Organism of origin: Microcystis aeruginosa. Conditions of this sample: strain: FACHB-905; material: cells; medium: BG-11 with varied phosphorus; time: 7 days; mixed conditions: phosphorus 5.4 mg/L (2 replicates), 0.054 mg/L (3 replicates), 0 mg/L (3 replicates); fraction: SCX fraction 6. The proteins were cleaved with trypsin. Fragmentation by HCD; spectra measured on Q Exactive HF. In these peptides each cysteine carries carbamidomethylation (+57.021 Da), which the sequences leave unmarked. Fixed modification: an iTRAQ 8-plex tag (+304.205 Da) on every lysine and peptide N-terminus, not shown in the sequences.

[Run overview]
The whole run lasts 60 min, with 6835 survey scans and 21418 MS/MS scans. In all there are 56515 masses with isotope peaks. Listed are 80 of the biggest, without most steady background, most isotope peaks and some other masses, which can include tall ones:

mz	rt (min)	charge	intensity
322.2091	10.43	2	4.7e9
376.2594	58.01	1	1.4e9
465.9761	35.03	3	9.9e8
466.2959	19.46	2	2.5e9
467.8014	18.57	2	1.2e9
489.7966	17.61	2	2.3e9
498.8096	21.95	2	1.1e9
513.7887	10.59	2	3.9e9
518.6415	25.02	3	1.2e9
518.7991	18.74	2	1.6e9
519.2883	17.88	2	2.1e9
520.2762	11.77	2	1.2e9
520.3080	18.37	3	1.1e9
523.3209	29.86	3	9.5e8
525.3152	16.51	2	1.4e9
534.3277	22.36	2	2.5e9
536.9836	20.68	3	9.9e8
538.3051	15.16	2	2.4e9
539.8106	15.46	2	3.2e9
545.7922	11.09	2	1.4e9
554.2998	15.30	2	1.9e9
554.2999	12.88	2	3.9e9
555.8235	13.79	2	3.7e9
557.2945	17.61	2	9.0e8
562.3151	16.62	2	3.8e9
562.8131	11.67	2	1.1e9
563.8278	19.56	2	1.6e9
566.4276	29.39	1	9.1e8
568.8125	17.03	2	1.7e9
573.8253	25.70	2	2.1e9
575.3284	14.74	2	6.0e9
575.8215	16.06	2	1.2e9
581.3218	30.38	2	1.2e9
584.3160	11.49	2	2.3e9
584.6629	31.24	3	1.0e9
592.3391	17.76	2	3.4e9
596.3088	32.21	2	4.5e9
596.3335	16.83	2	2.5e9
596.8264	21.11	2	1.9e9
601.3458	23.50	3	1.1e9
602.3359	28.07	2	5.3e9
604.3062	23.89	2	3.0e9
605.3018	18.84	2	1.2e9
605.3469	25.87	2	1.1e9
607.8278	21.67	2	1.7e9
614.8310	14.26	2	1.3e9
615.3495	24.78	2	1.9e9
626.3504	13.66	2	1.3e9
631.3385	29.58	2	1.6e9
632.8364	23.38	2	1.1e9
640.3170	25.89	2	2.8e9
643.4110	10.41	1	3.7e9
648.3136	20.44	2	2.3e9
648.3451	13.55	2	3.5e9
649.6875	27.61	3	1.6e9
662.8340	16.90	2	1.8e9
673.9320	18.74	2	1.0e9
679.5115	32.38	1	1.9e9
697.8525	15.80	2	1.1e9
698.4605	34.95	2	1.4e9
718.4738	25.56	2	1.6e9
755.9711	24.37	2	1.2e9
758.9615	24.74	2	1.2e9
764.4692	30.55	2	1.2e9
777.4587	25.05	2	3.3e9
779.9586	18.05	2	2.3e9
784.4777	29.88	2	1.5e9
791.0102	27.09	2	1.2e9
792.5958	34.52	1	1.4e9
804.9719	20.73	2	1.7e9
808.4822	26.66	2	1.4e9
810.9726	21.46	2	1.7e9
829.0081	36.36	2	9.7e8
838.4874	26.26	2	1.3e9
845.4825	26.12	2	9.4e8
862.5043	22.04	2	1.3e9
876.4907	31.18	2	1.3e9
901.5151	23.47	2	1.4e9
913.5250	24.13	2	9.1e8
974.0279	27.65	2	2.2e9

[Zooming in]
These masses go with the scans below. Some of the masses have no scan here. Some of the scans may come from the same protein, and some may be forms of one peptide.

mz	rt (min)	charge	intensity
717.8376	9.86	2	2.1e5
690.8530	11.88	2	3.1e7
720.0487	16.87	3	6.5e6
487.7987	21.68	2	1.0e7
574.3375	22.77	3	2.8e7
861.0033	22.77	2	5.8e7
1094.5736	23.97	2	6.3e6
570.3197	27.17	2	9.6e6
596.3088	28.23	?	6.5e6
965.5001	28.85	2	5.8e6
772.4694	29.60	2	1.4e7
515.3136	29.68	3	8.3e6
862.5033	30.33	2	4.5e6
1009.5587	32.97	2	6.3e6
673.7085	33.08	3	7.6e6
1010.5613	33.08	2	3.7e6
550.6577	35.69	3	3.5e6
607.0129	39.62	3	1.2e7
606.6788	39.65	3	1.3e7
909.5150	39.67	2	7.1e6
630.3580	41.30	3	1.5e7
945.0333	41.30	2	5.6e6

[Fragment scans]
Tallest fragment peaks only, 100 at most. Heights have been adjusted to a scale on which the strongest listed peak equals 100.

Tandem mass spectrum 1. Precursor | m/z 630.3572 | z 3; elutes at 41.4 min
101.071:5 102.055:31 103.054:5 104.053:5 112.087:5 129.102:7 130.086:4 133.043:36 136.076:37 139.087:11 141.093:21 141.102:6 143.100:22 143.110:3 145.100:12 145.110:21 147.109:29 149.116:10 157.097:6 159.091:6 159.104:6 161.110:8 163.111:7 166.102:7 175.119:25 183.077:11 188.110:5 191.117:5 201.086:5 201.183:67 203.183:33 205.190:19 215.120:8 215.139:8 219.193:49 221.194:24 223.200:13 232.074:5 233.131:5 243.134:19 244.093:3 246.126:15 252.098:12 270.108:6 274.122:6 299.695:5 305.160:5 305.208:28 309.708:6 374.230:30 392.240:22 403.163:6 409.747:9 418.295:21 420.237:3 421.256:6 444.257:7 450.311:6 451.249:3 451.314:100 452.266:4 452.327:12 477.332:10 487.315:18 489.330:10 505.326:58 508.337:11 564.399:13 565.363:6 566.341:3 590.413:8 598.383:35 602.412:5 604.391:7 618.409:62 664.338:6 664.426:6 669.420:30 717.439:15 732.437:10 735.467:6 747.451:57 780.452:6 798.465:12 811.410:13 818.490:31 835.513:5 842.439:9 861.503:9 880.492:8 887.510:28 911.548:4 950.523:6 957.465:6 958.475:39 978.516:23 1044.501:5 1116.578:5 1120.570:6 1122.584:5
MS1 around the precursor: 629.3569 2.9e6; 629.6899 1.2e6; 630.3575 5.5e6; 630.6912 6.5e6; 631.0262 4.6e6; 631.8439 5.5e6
Peptide: SLIEACLEAFK
Probability: 99%
From: Phosphoribosylformylglycinamidine synthase subunit PurL (purL, B0JV28)
Matched peaks: immonium E 102.06 | immonium C(cam) 133.04 | y2(2+) 299.70 | tag ion 305.21 | b1 392.24 | CLE internal 403.16 | y1 451.31 | a2 477.33 | b2-H2O 487.32 | b2 505.33 | a3 590.41 | y2 598.38 | b3 618.41 | y3 669.42 | b4 747.45 | y4-H2O 780.45 | y4 798.47 | b5 818.49 | y5 911.55 | a6 950.52 | b6 978.52

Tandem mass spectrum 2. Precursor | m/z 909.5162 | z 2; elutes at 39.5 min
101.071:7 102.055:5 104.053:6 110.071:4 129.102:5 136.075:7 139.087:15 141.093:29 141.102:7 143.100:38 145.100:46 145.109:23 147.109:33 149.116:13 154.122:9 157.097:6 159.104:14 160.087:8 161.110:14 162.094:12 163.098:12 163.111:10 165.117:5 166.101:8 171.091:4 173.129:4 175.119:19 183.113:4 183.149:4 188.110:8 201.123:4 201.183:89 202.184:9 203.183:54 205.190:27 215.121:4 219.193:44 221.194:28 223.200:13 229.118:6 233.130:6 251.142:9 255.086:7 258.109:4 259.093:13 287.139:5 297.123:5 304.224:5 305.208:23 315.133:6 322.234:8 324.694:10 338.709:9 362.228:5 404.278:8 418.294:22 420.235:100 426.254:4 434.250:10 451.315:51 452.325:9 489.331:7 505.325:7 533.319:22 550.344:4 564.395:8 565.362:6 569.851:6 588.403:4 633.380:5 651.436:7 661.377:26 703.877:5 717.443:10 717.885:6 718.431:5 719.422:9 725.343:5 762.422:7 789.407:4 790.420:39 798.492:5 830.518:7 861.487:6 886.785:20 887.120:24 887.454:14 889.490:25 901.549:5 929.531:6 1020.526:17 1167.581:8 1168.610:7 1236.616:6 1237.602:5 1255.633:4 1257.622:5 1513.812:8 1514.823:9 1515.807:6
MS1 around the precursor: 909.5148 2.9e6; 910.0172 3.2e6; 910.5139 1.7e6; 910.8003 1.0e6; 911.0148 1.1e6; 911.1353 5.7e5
Peptide: DLQEVMFSIK
Probability: 99%
From: Uncharacterized protein (MAE_54450, B0JGK1)
Matched peaks: immonium Q 101.07 | immonium E 102.06 | immonium M 104.05 | tag ion 305.21 | b1 420.24 | y1 451.32 | a2 505.33 | b2 533.32 | y2 564.40 | a3 633.38 | y3 651.44 | b3 661.38 | a4 762.42 | b4 790.42 | y4 798.49 | a5 861.49 | b5 889.49 | y5 929.53 | b6 1020.53 | b7 1167.58 | b8-H2O 1236.62 | b8-NH3 1237.60

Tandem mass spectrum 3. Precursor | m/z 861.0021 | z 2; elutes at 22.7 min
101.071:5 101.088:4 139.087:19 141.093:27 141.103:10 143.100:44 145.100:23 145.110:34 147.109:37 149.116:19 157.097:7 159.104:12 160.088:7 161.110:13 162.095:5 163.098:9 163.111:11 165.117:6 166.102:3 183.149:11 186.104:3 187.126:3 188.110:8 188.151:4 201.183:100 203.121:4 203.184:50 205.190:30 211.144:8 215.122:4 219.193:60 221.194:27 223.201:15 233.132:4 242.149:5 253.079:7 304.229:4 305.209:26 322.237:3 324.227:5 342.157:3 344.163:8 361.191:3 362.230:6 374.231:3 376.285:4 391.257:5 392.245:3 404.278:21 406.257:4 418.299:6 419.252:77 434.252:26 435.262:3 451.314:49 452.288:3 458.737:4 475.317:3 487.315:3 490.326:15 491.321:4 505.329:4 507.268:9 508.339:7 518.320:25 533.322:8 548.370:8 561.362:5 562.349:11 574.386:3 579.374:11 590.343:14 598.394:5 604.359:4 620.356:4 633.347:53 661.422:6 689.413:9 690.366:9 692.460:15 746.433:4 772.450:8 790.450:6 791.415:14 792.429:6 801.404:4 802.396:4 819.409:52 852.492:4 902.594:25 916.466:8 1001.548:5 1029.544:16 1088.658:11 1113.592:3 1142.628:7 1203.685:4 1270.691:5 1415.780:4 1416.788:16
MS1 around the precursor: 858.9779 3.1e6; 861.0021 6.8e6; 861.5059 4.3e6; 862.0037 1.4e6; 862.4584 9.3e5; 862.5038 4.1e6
Peptide: NVDGEPILQK
Probability: 99%
From: Glycogen operon protein GlgX homolog (MAE_35070, B0JMP4)
Matched peaks: immonium Q 101.07 | tag ion 305.21 | PIL internal 324.23 | a1 391.26 | b1 419.25 | y1 451.31 | a2 490.33 | b2 518.32 | y2-H2O 561.36 | y2-NH3 562.35 | y2 579.37 | b3 633.35 | b4 690.37 | y3 692.46 | a5 791.42 | b5-H2O 801.40 | b5-NH3 802.40 | b5 819.41 | parent-NH3(2+) 852.49 | y5 902.59 | b6 916.47 | a7 1001.55 | b7 1029.54 | y7 1088.66 | b8 1142.63 | y8 1203.69 | b9 1270.69

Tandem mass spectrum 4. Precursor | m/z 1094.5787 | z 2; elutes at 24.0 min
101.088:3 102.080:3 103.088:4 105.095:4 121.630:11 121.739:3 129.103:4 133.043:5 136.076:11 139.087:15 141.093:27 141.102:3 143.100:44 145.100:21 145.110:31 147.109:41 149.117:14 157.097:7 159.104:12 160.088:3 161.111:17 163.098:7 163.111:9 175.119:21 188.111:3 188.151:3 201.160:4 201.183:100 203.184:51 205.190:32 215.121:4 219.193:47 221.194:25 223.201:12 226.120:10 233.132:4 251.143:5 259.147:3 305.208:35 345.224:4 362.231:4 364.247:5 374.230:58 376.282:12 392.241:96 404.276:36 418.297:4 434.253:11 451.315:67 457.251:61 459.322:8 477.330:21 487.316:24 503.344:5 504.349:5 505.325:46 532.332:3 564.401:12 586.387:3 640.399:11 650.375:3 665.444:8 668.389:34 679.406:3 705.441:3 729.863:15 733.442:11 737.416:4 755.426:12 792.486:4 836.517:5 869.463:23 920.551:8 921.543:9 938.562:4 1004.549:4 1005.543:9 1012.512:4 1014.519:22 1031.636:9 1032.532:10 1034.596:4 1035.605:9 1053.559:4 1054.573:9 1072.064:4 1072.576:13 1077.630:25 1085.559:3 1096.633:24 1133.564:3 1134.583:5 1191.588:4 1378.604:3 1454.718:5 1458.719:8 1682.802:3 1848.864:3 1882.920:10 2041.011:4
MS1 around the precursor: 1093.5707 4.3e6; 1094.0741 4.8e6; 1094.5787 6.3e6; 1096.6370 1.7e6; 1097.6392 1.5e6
Peptide: SLYSNYTGCGNTLK at M+2
Probability: 99%
From: Glycogen operon protein GlgX homolog (MAE_35070, B0JMP4)
Matched peaks: immonium C(cam) 133.04 | immonium Y 136.08 | tag ion 305.21 | a1 364.25 | b1 392.24 | y1 451.32 | a2 477.33 | b2-H2O 487.32 | b2 505.33 | y2 564.40 | a3 640.40 | b3-H2O 650.38 | y3 665.44 | b3 668.39 | b4-H2O 737.42 | b4 755.43 | y5 836.52 | b5 869.46 | b6-H2O 1014.52 | b6 1032.53 | y7 1053.56 | b7 1133.56

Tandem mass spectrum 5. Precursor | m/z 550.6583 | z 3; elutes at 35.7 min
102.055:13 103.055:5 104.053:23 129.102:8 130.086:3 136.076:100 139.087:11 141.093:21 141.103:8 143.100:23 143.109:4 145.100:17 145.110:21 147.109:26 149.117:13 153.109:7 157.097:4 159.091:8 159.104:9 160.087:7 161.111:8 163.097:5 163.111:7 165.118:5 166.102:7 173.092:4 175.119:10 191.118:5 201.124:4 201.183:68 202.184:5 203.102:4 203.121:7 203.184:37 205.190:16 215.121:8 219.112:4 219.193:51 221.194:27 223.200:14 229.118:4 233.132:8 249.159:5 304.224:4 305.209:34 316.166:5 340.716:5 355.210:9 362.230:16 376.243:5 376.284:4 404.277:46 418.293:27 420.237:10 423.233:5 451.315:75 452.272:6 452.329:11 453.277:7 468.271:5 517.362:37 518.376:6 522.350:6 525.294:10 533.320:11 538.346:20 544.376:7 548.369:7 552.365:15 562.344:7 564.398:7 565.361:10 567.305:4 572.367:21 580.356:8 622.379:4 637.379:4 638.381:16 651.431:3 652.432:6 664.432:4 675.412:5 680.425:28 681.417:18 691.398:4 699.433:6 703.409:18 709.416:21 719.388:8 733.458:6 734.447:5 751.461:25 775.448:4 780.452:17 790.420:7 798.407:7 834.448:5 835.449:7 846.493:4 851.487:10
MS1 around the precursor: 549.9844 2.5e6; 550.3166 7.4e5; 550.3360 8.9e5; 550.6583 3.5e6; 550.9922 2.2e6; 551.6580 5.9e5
Peptide: VIYAFATEK
Probability: 85%
Competing matches: anything else [15%]
From: Uncharacterized protein (MAE_12710, B0JT49)
Matched peaks: immonium E 102.06 | immonium Y 136.08 | tag ion 305.21 | a1 376.28 | b1 404.28 | y1 451.32 | b2 517.36 | y2-H2O 562.34 | y7(2+) 567.31 | y2 580.36 | a3 652.43 | b3 680.43 | b4-H2O 733.46 | b4 751.46

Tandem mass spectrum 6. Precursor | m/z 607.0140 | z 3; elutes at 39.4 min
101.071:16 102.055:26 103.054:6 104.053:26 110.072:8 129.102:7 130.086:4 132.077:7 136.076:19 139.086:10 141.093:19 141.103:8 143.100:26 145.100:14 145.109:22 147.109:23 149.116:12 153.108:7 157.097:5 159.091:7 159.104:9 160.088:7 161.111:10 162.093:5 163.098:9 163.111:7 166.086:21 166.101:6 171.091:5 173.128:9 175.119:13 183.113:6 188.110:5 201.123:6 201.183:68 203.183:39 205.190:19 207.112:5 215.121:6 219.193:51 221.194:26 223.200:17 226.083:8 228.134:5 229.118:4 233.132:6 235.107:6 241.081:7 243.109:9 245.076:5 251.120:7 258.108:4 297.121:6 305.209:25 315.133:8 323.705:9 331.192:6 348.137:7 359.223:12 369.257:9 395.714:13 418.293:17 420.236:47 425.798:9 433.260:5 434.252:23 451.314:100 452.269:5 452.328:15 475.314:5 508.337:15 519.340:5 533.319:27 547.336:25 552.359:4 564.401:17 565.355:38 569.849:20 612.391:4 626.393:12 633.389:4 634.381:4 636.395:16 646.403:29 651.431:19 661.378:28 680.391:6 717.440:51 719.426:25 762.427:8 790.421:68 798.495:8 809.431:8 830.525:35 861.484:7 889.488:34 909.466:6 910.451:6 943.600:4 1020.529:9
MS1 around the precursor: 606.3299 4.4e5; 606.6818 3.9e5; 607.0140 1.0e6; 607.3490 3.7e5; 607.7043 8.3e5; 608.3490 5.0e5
Peptide: DLQEVMFSIK at M+1
Probability: 99%
From: Uncharacterized protein (MAE_54450, B0JGK1)
Matched peaks: immonium Q 101.07 | immonium E 102.06 | immonium M 104.05 | tag ion 305.21 | b1 420.24 | y1 451.31 | b2 533.32 | y2 564.40 | a3 633.39 | y3 651.43 | b3 661.38 | a4 762.43 | b4 790.42 | y4 798.50 | b5 889.49 | b6 1020.53

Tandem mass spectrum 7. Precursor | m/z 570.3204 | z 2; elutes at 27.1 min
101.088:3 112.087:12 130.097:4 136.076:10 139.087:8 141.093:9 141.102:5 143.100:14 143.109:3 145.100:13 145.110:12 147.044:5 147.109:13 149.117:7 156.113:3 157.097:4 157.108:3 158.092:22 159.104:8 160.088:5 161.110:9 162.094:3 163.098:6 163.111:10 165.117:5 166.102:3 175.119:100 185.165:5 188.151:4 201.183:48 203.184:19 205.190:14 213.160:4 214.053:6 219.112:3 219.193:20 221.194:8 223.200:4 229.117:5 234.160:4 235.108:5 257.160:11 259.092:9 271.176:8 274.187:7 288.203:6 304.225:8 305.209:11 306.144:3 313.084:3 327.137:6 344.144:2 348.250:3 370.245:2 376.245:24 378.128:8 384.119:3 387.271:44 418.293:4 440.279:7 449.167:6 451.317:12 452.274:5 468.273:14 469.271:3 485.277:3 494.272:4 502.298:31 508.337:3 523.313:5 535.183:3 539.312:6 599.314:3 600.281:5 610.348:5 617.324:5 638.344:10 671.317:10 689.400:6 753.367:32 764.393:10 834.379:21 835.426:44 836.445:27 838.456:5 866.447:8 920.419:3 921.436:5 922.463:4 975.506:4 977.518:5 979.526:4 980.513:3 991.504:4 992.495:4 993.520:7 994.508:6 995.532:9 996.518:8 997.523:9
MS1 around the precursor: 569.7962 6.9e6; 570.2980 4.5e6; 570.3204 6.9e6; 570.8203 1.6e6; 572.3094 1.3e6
Peptide: AFDDLVR
Probability: 99%
From: Putative aldo/keto reductase (MAE_00710, B0JFK6)
Matched peaks: immonium R-NH3 112.09 | y1-H2O 157.11 | y1-NH3 158.09 | y1 175.12 | y2-NH3 257.16 | y2 274.19 | DDL internal 344.14 | y3-NH3 370.25 | b1 376.25 | FDD internal 378.13 | y3 387.27 | y4 502.30 | b2 523.31 | y5-H2O 599.31 | a3 610.35 | y5 617.32 | b3 638.34 | b4 753.37 | y6 764.39 | a5 838.46 | b5 866.45

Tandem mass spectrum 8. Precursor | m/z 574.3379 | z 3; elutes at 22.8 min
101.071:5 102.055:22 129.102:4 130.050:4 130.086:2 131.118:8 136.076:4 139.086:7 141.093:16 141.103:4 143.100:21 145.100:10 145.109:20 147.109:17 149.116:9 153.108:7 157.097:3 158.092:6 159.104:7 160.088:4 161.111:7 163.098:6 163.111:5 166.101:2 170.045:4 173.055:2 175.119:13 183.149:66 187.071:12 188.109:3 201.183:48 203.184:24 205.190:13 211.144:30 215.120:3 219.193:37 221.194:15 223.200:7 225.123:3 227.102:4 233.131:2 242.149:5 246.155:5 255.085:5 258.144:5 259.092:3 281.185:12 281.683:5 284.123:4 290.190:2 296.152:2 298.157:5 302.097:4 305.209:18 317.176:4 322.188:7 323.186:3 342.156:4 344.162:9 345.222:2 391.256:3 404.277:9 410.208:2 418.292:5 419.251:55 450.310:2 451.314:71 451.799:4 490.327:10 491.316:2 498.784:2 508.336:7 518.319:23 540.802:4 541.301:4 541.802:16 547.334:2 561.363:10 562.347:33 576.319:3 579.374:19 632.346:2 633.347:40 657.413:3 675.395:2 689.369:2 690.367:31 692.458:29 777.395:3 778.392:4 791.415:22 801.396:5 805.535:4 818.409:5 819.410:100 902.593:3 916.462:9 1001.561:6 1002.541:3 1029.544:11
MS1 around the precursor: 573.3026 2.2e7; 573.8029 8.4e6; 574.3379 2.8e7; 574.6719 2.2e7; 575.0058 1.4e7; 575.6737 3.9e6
The same neutral mass as scan 3, at another charge and at about the same time. Shared peaks include that scan's b4, b5, b6, b7, y1, y2, y3 and y5.
Peptide: NVDGEPILQK
Probability: 99%
From: Glycogen operon protein GlgX homolog (MAE_35070, B0JMP4)
Matched peaks: immonium Q 101.07 | immonium E 102.06 | GEP internal 284.12 | y2(2+) 290.19 | DGE internal 302.10 | tag ion 305.21 | a1 391.26 | b1 419.25 | y1 451.31 | y5(2+) 451.80 | a2 490.33 | b2 518.32 | y2-H2O 561.36 | y2-NH3 562.35 | y2 579.37 | b3 633.35 | b4 690.37 | y3 692.46 | a5 791.42 | b5-H2O 801.40 | y4 805.54 | b5 819.41 | y5 902.59 | b6 916.46 | b7 1029.54

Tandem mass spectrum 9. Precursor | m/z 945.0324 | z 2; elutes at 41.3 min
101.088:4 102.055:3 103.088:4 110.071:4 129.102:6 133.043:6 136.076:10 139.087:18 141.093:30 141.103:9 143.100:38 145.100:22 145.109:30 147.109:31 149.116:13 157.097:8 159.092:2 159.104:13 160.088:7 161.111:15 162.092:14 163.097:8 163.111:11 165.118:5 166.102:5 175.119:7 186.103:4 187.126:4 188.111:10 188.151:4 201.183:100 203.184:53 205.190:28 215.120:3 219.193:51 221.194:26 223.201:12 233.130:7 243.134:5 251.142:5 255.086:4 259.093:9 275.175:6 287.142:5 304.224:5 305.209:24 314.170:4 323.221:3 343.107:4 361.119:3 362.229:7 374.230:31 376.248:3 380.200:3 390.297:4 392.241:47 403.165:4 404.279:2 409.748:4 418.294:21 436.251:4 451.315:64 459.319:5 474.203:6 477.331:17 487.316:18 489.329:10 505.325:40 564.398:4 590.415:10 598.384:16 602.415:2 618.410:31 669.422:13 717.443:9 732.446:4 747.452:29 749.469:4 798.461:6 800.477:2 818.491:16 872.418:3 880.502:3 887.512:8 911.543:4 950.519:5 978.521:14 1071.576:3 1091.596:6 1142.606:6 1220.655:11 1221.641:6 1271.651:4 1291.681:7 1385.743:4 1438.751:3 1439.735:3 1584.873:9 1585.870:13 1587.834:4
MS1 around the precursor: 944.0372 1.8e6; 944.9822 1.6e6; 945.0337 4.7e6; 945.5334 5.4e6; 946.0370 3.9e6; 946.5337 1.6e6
Same neutral mass as scan 1, at another charge and at about the same time. Shared peaks include that scan's b4, b5, b6, y1, y2, y3, y4 and y5.
Peptide: SLIEACLEAFK
Probability: 99%
From: Phosphoribosylformylglycinamidine synthase subunit PurL (purL, B0JV28)
Matched peaks: immonium E 102.06 | immonium C(cam) 133.04 | tag ion 305.21 | IEA internal 314.17 | EAC-H2O internal 343.11 | EAC internal 361.12 | b1 392.24 | CLE internal 403.17 | y1 451.32 | IEAC internal 474.20 | a2 477.33 | b2-H2O 487.32 | b2 505.33 | a3 590.42 | y2 598.38 | b3 618.41 | y3 669.42 | b4 747.45 | y4 798.46 | b5-H2O 800.48 | b5 818.49 | y5 911.54 | a6 950.52 | b6 978.52 | y6 1071.58 | b7 1091.60 | y7 1142.61 | b8 1220.66 | y8 1271.65 | b9 1291.68 | b10 1438.75

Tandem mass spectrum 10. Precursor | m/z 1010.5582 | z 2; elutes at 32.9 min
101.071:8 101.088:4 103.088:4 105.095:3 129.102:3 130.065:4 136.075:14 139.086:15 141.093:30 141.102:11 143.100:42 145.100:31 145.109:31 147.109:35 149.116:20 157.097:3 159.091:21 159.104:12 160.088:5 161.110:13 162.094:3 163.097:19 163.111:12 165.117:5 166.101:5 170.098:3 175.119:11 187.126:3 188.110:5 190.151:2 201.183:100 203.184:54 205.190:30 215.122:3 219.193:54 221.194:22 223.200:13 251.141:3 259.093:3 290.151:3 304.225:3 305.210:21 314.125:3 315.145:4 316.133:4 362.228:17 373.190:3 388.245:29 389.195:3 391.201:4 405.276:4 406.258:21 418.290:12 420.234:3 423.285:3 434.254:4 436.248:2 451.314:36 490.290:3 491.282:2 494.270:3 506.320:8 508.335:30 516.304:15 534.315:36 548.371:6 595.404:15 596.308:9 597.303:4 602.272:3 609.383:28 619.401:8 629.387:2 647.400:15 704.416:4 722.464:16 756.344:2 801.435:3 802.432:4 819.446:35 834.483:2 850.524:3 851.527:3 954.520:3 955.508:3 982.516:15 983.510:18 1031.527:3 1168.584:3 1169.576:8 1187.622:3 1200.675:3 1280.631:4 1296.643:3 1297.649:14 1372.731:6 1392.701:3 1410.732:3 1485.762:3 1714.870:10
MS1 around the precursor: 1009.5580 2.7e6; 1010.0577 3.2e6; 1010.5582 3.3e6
Peptide: TQLGDYWQITGK at M+2
Probability: 98%
From: Phosphoribosylformylglycinamidine synthase subunit PurL (purL, B0JV28)
Matched peaks: immonium Q 101.07 | immonium Y 136.08 | immonium W 159.09 | tag ion 305.21 | b1 406.26 | y1 451.31 | a2 506.32 | y2 508.34 | b2-H2O 516.30 | b2 534.32 | y3 609.38 | a3 619.40 | b3-H2O 629.39 | b3 647.40 | b4 704.42 | y4 722.46 | b5-H2O 801.44 | b5-H2O M+1 802.43 | b5 819.45 | y5 850.52 | y5 M+1 851.53 | b6 982.52 | b7 1168.58 | b8 1296.64 | b8 M+1 1297.65 | b9-NH3 1392.70

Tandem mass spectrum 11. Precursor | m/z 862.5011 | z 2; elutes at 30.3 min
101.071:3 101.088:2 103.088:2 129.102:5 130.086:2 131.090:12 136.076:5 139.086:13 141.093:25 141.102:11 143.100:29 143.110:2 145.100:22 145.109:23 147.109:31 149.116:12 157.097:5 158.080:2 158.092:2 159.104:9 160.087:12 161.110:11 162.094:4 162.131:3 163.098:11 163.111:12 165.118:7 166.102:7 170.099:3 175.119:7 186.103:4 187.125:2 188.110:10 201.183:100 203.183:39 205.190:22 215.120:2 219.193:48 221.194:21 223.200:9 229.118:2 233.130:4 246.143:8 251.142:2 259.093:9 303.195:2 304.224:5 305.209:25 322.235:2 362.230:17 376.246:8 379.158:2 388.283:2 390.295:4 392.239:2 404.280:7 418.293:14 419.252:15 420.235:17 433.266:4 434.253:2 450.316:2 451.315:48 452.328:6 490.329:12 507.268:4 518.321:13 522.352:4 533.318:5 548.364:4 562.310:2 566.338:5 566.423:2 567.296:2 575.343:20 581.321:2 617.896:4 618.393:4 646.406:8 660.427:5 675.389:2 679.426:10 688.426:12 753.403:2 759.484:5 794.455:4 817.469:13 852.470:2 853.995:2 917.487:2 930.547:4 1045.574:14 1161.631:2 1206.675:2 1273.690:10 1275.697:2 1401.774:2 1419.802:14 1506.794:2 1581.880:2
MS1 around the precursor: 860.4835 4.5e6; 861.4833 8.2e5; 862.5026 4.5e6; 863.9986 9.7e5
Peptide: GGVGIELDLDK
Probability: 99%
From: Phosphoribosylformylglycinamidine synthase subunit PurL (purL, B0JV28)
Matched peaks: tag ion 305.21 | b1 362.23 | b2 419.25 | y1 451.32 | a3 490.33 | b3 518.32 | y2 566.34 | b4 575.34 | a5 660.43 | y3 679.43 | b5 688.43 | y4 794.46 | b6 817.47 | parent-NH3(2+) 854.00 | b7 930.55 | b8 1045.57 | y8 1206.68 | b10 1273.69

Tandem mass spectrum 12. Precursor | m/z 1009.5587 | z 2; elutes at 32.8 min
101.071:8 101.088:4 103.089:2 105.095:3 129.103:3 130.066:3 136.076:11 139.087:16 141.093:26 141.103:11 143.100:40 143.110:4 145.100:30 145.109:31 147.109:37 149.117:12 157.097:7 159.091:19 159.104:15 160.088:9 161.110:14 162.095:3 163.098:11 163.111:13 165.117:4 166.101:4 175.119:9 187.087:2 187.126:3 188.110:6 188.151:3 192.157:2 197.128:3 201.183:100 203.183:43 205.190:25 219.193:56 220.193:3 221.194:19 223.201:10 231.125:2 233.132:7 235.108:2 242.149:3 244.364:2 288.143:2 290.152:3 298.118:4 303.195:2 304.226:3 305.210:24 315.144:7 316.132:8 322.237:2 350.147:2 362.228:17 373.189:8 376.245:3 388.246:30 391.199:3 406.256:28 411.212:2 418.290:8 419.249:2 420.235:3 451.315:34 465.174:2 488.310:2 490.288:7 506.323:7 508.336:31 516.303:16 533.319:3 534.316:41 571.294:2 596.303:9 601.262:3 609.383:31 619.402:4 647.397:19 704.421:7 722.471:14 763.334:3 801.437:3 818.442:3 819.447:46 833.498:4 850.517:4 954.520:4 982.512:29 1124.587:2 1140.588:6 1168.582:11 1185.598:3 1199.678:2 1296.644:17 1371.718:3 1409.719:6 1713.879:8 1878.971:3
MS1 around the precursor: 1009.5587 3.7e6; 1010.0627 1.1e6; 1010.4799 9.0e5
Peptide: TQLGDYWQITGK
Probability: 99%
From: Phosphoribosylformylglycinamidine synthase subunit PurL (purL, B0JV28)
Matched peaks: immonium Q 101.07 | immonium Y 136.08 | immonium W 159.09 | tag ion 305.21 | b1 406.26 | y1 451.32 | DYW internal 465.17 | a2 506.32 | y2 508.34 | b2-H2O 516.30 | b2 534.32 | y3 609.38 | a3 619.40 | b3 647.40 | b4 704.42 | y4 722.47 | b5-H2O 801.44 | b5 819.45 | y5-NH3 833.50 | y5 850.52 | a6 954.52 | b6 982.51 | a7 1140.59 | b7 1168.58 | y7 1199.68 | b8 1296.64 | y9 1371.72 | b9 1409.72

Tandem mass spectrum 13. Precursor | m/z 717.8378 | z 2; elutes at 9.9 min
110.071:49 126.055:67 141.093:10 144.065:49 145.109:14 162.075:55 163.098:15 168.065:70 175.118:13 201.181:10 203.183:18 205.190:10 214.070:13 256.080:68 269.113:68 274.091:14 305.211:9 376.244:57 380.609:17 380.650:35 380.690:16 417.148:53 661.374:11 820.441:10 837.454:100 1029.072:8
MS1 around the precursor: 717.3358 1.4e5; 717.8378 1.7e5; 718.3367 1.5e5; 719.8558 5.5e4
Peptide: unassigned

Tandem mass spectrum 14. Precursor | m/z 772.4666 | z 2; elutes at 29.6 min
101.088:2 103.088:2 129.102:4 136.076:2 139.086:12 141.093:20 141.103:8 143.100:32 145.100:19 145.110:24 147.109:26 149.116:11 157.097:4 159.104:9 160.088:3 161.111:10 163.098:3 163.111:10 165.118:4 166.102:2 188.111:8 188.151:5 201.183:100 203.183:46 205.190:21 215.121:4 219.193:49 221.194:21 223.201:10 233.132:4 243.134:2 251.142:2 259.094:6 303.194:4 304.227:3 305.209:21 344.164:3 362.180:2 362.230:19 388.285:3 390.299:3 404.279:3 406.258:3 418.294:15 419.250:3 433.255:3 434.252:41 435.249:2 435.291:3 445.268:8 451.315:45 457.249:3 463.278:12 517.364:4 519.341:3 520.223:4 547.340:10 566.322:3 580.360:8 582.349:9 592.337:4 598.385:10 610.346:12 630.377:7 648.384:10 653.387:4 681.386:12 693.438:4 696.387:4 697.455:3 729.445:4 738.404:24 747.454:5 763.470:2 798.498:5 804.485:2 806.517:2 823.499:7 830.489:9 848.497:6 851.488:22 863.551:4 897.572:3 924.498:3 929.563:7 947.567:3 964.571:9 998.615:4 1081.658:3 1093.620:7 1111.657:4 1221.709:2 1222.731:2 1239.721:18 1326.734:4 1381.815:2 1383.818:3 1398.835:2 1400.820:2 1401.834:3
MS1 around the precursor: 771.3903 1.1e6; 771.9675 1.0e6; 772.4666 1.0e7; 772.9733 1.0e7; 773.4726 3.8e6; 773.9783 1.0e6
Peptide: GTFAGLIEK
Probability: 99%
From: Glycogen operon protein GlgX homolog (MAE_35070, B0JMP4)
Matched peaks: tag ion 305.21 | b1 362.23 | a2 435.29 | b2-H2O 445.27 | y1 451.32 | b2 463.28 | y2 580.36 | a3 582.35 | b3-H2O 592.34 | b3 610.35 | a4 653.39 | b4 681.39 | y3 693.44 | b5 738.40 | parent-H2O(2+) 763.47 | y4 806.52 | b6 851.49 | y5 863.55 | b7 964.57 | y7 1081.66 | b8 1093.62

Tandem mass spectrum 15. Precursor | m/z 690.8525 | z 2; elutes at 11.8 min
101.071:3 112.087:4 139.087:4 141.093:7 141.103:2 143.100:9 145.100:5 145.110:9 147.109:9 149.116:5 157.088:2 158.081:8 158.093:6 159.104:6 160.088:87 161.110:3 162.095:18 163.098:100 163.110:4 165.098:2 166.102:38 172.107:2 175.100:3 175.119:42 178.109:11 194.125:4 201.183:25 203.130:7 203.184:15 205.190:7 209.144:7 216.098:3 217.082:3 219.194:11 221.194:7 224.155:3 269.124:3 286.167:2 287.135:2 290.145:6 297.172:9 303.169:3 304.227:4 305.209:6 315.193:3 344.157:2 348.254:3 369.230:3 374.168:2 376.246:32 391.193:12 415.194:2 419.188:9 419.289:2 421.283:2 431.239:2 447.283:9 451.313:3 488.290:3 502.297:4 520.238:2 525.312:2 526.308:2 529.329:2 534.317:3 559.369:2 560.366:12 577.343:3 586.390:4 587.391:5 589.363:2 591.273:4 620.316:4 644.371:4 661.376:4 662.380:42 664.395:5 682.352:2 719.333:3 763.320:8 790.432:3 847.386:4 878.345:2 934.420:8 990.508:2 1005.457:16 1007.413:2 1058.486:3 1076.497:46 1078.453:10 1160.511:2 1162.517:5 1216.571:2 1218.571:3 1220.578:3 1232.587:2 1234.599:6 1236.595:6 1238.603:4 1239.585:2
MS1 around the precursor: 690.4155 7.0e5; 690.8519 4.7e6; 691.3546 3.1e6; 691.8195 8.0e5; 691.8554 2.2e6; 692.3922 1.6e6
Peptide: AASQQAESER
Probability: 99%
From: Putative restriction endonuclease domain-containing protein (MAE_49480, B0JW27)
Matched peaks: immonium Q 101.07 | immonium R-NH3 112.09 | y1-NH3 158.09 | y1 175.12 | y2-NH3 287.14 | SQQ internal 344.16 | a1 348.25 | y3-NH3 374.17 | b1 376.25 | y3 391.19 | y7-H2O(2+) 415.19 | a2 419.29 | b2 447.28 | y4 520.24 | b3 534.32 | y5 591.27 | b4-H2O 644.37 | b4 662.38 | parent-NH3(2+) 682.35 | y6 719.33 | b5 790.43 | y7 847.39 | y8 934.42 | b7 990.51 | y9 1005.46

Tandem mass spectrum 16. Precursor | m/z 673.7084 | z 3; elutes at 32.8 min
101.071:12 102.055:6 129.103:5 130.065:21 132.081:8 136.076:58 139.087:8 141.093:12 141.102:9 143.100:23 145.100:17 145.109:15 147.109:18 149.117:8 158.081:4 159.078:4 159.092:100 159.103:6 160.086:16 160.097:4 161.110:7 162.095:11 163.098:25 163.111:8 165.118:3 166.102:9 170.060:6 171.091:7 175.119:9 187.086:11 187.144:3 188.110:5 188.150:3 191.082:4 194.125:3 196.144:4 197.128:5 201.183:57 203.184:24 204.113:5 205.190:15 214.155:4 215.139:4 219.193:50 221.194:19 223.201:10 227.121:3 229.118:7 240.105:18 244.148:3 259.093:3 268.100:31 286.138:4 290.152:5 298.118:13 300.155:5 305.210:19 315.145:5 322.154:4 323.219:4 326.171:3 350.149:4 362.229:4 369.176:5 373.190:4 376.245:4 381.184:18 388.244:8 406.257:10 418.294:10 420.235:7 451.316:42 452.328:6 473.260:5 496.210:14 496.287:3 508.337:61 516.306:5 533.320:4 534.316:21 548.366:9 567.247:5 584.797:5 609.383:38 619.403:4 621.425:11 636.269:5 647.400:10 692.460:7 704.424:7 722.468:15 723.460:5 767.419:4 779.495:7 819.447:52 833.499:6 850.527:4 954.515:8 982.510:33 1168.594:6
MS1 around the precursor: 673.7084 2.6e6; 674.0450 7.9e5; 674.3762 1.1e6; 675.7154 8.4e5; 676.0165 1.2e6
Peptide: TQLGDYWQITGK at M+1
Probability: 99%
From: Phosphoribosylformylglycinamidine synthase subunit PurL (purL, B0JV28)
Matched peaks: immonium Q 101.07 | immonium Y 136.08 | immonium W 159.09 | immonium W M+1 160.10 | LGD internal 286.14 | tag ion 305.21 | b1 406.26 | y1 451.32 | y2 508.34 | b2-H2O 516.31 | b2 534.32 | y3 609.38 | a3 619.40 | b3 647.40 | b4 704.42 | y4 722.47 | b5 819.45 | y5-NH3 833.50 | y5 850.53 | a6 954.52 | b6 982.51 | b7 1168.59

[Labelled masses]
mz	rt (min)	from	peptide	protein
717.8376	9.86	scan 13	unlabelled	-
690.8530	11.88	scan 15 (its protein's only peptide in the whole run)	AASQQAESER	Putative restriction endonuclease domain-containing protein (B0JW27) (rests on one peptide)
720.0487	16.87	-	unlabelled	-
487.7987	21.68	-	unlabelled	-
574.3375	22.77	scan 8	NVDGEPILQK	Glycogen operon protein GlgX homolog (B0JMP4)
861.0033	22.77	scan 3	NVDGEPILQK	Glycogen operon protein GlgX homolog (B0JMP4)
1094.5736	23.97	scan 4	SLYSNYTGCGNTLK at M+2	Glycogen operon protein GlgX homolog (B0JMP4)
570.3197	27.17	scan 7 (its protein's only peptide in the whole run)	AFDDLVR	Putative aldo/keto reductase (B0JFK6) (rests on one peptide)
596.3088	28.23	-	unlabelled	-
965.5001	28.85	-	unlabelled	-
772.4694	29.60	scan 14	GTFAGLIEK	Glycogen operon protein GlgX homolog (B0JMP4)
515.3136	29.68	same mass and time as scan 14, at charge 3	GTFAGLIEK	Glycogen operon protein GlgX homolog (B0JMP4)
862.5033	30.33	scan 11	GGVGIELDLDK	purL
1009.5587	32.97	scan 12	TQLGDYWQITGK	purL
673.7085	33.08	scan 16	TQLGDYWQITGK at M+1	purL
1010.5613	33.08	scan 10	TQLGDYWQITGK at M+2	purL
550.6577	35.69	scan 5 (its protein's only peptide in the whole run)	VIYAFATEK	Uncharacterized protein (B0JT49) (rests on one peptide)
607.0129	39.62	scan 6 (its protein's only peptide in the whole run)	DLQEVMFSIK at M+1	Uncharacterized protein (B0JGK1) (rests on one peptide)
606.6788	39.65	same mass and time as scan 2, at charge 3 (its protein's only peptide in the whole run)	DLQEVMFSIK	Uncharacterized protein (B0JGK1) (rests on one peptide)
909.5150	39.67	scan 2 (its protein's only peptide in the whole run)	DLQEVMFSIK	Uncharacterized protein (B0JGK1) (rests on one peptide)
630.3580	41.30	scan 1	SLIEACLEAFK	purL
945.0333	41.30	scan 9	SLIEACLEAFK	purL

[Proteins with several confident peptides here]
- Scans 1, 9, 10, 11, 12 and 16: 3 peptides of Phosphoribosylformylglycinamidine synthase subunit PurL (purL, B0JV28). These scans cover residues 246-256, 282-292 and 707-718 of its 756 residues.
- Scans 3, 4, 8 and 14: 3 peptides of Glycogen operon protein GlgX homolog (MAE_35070, B0JMP4). These scans cover residues 178-186, 298-311 and 348-357 of its 692 residues.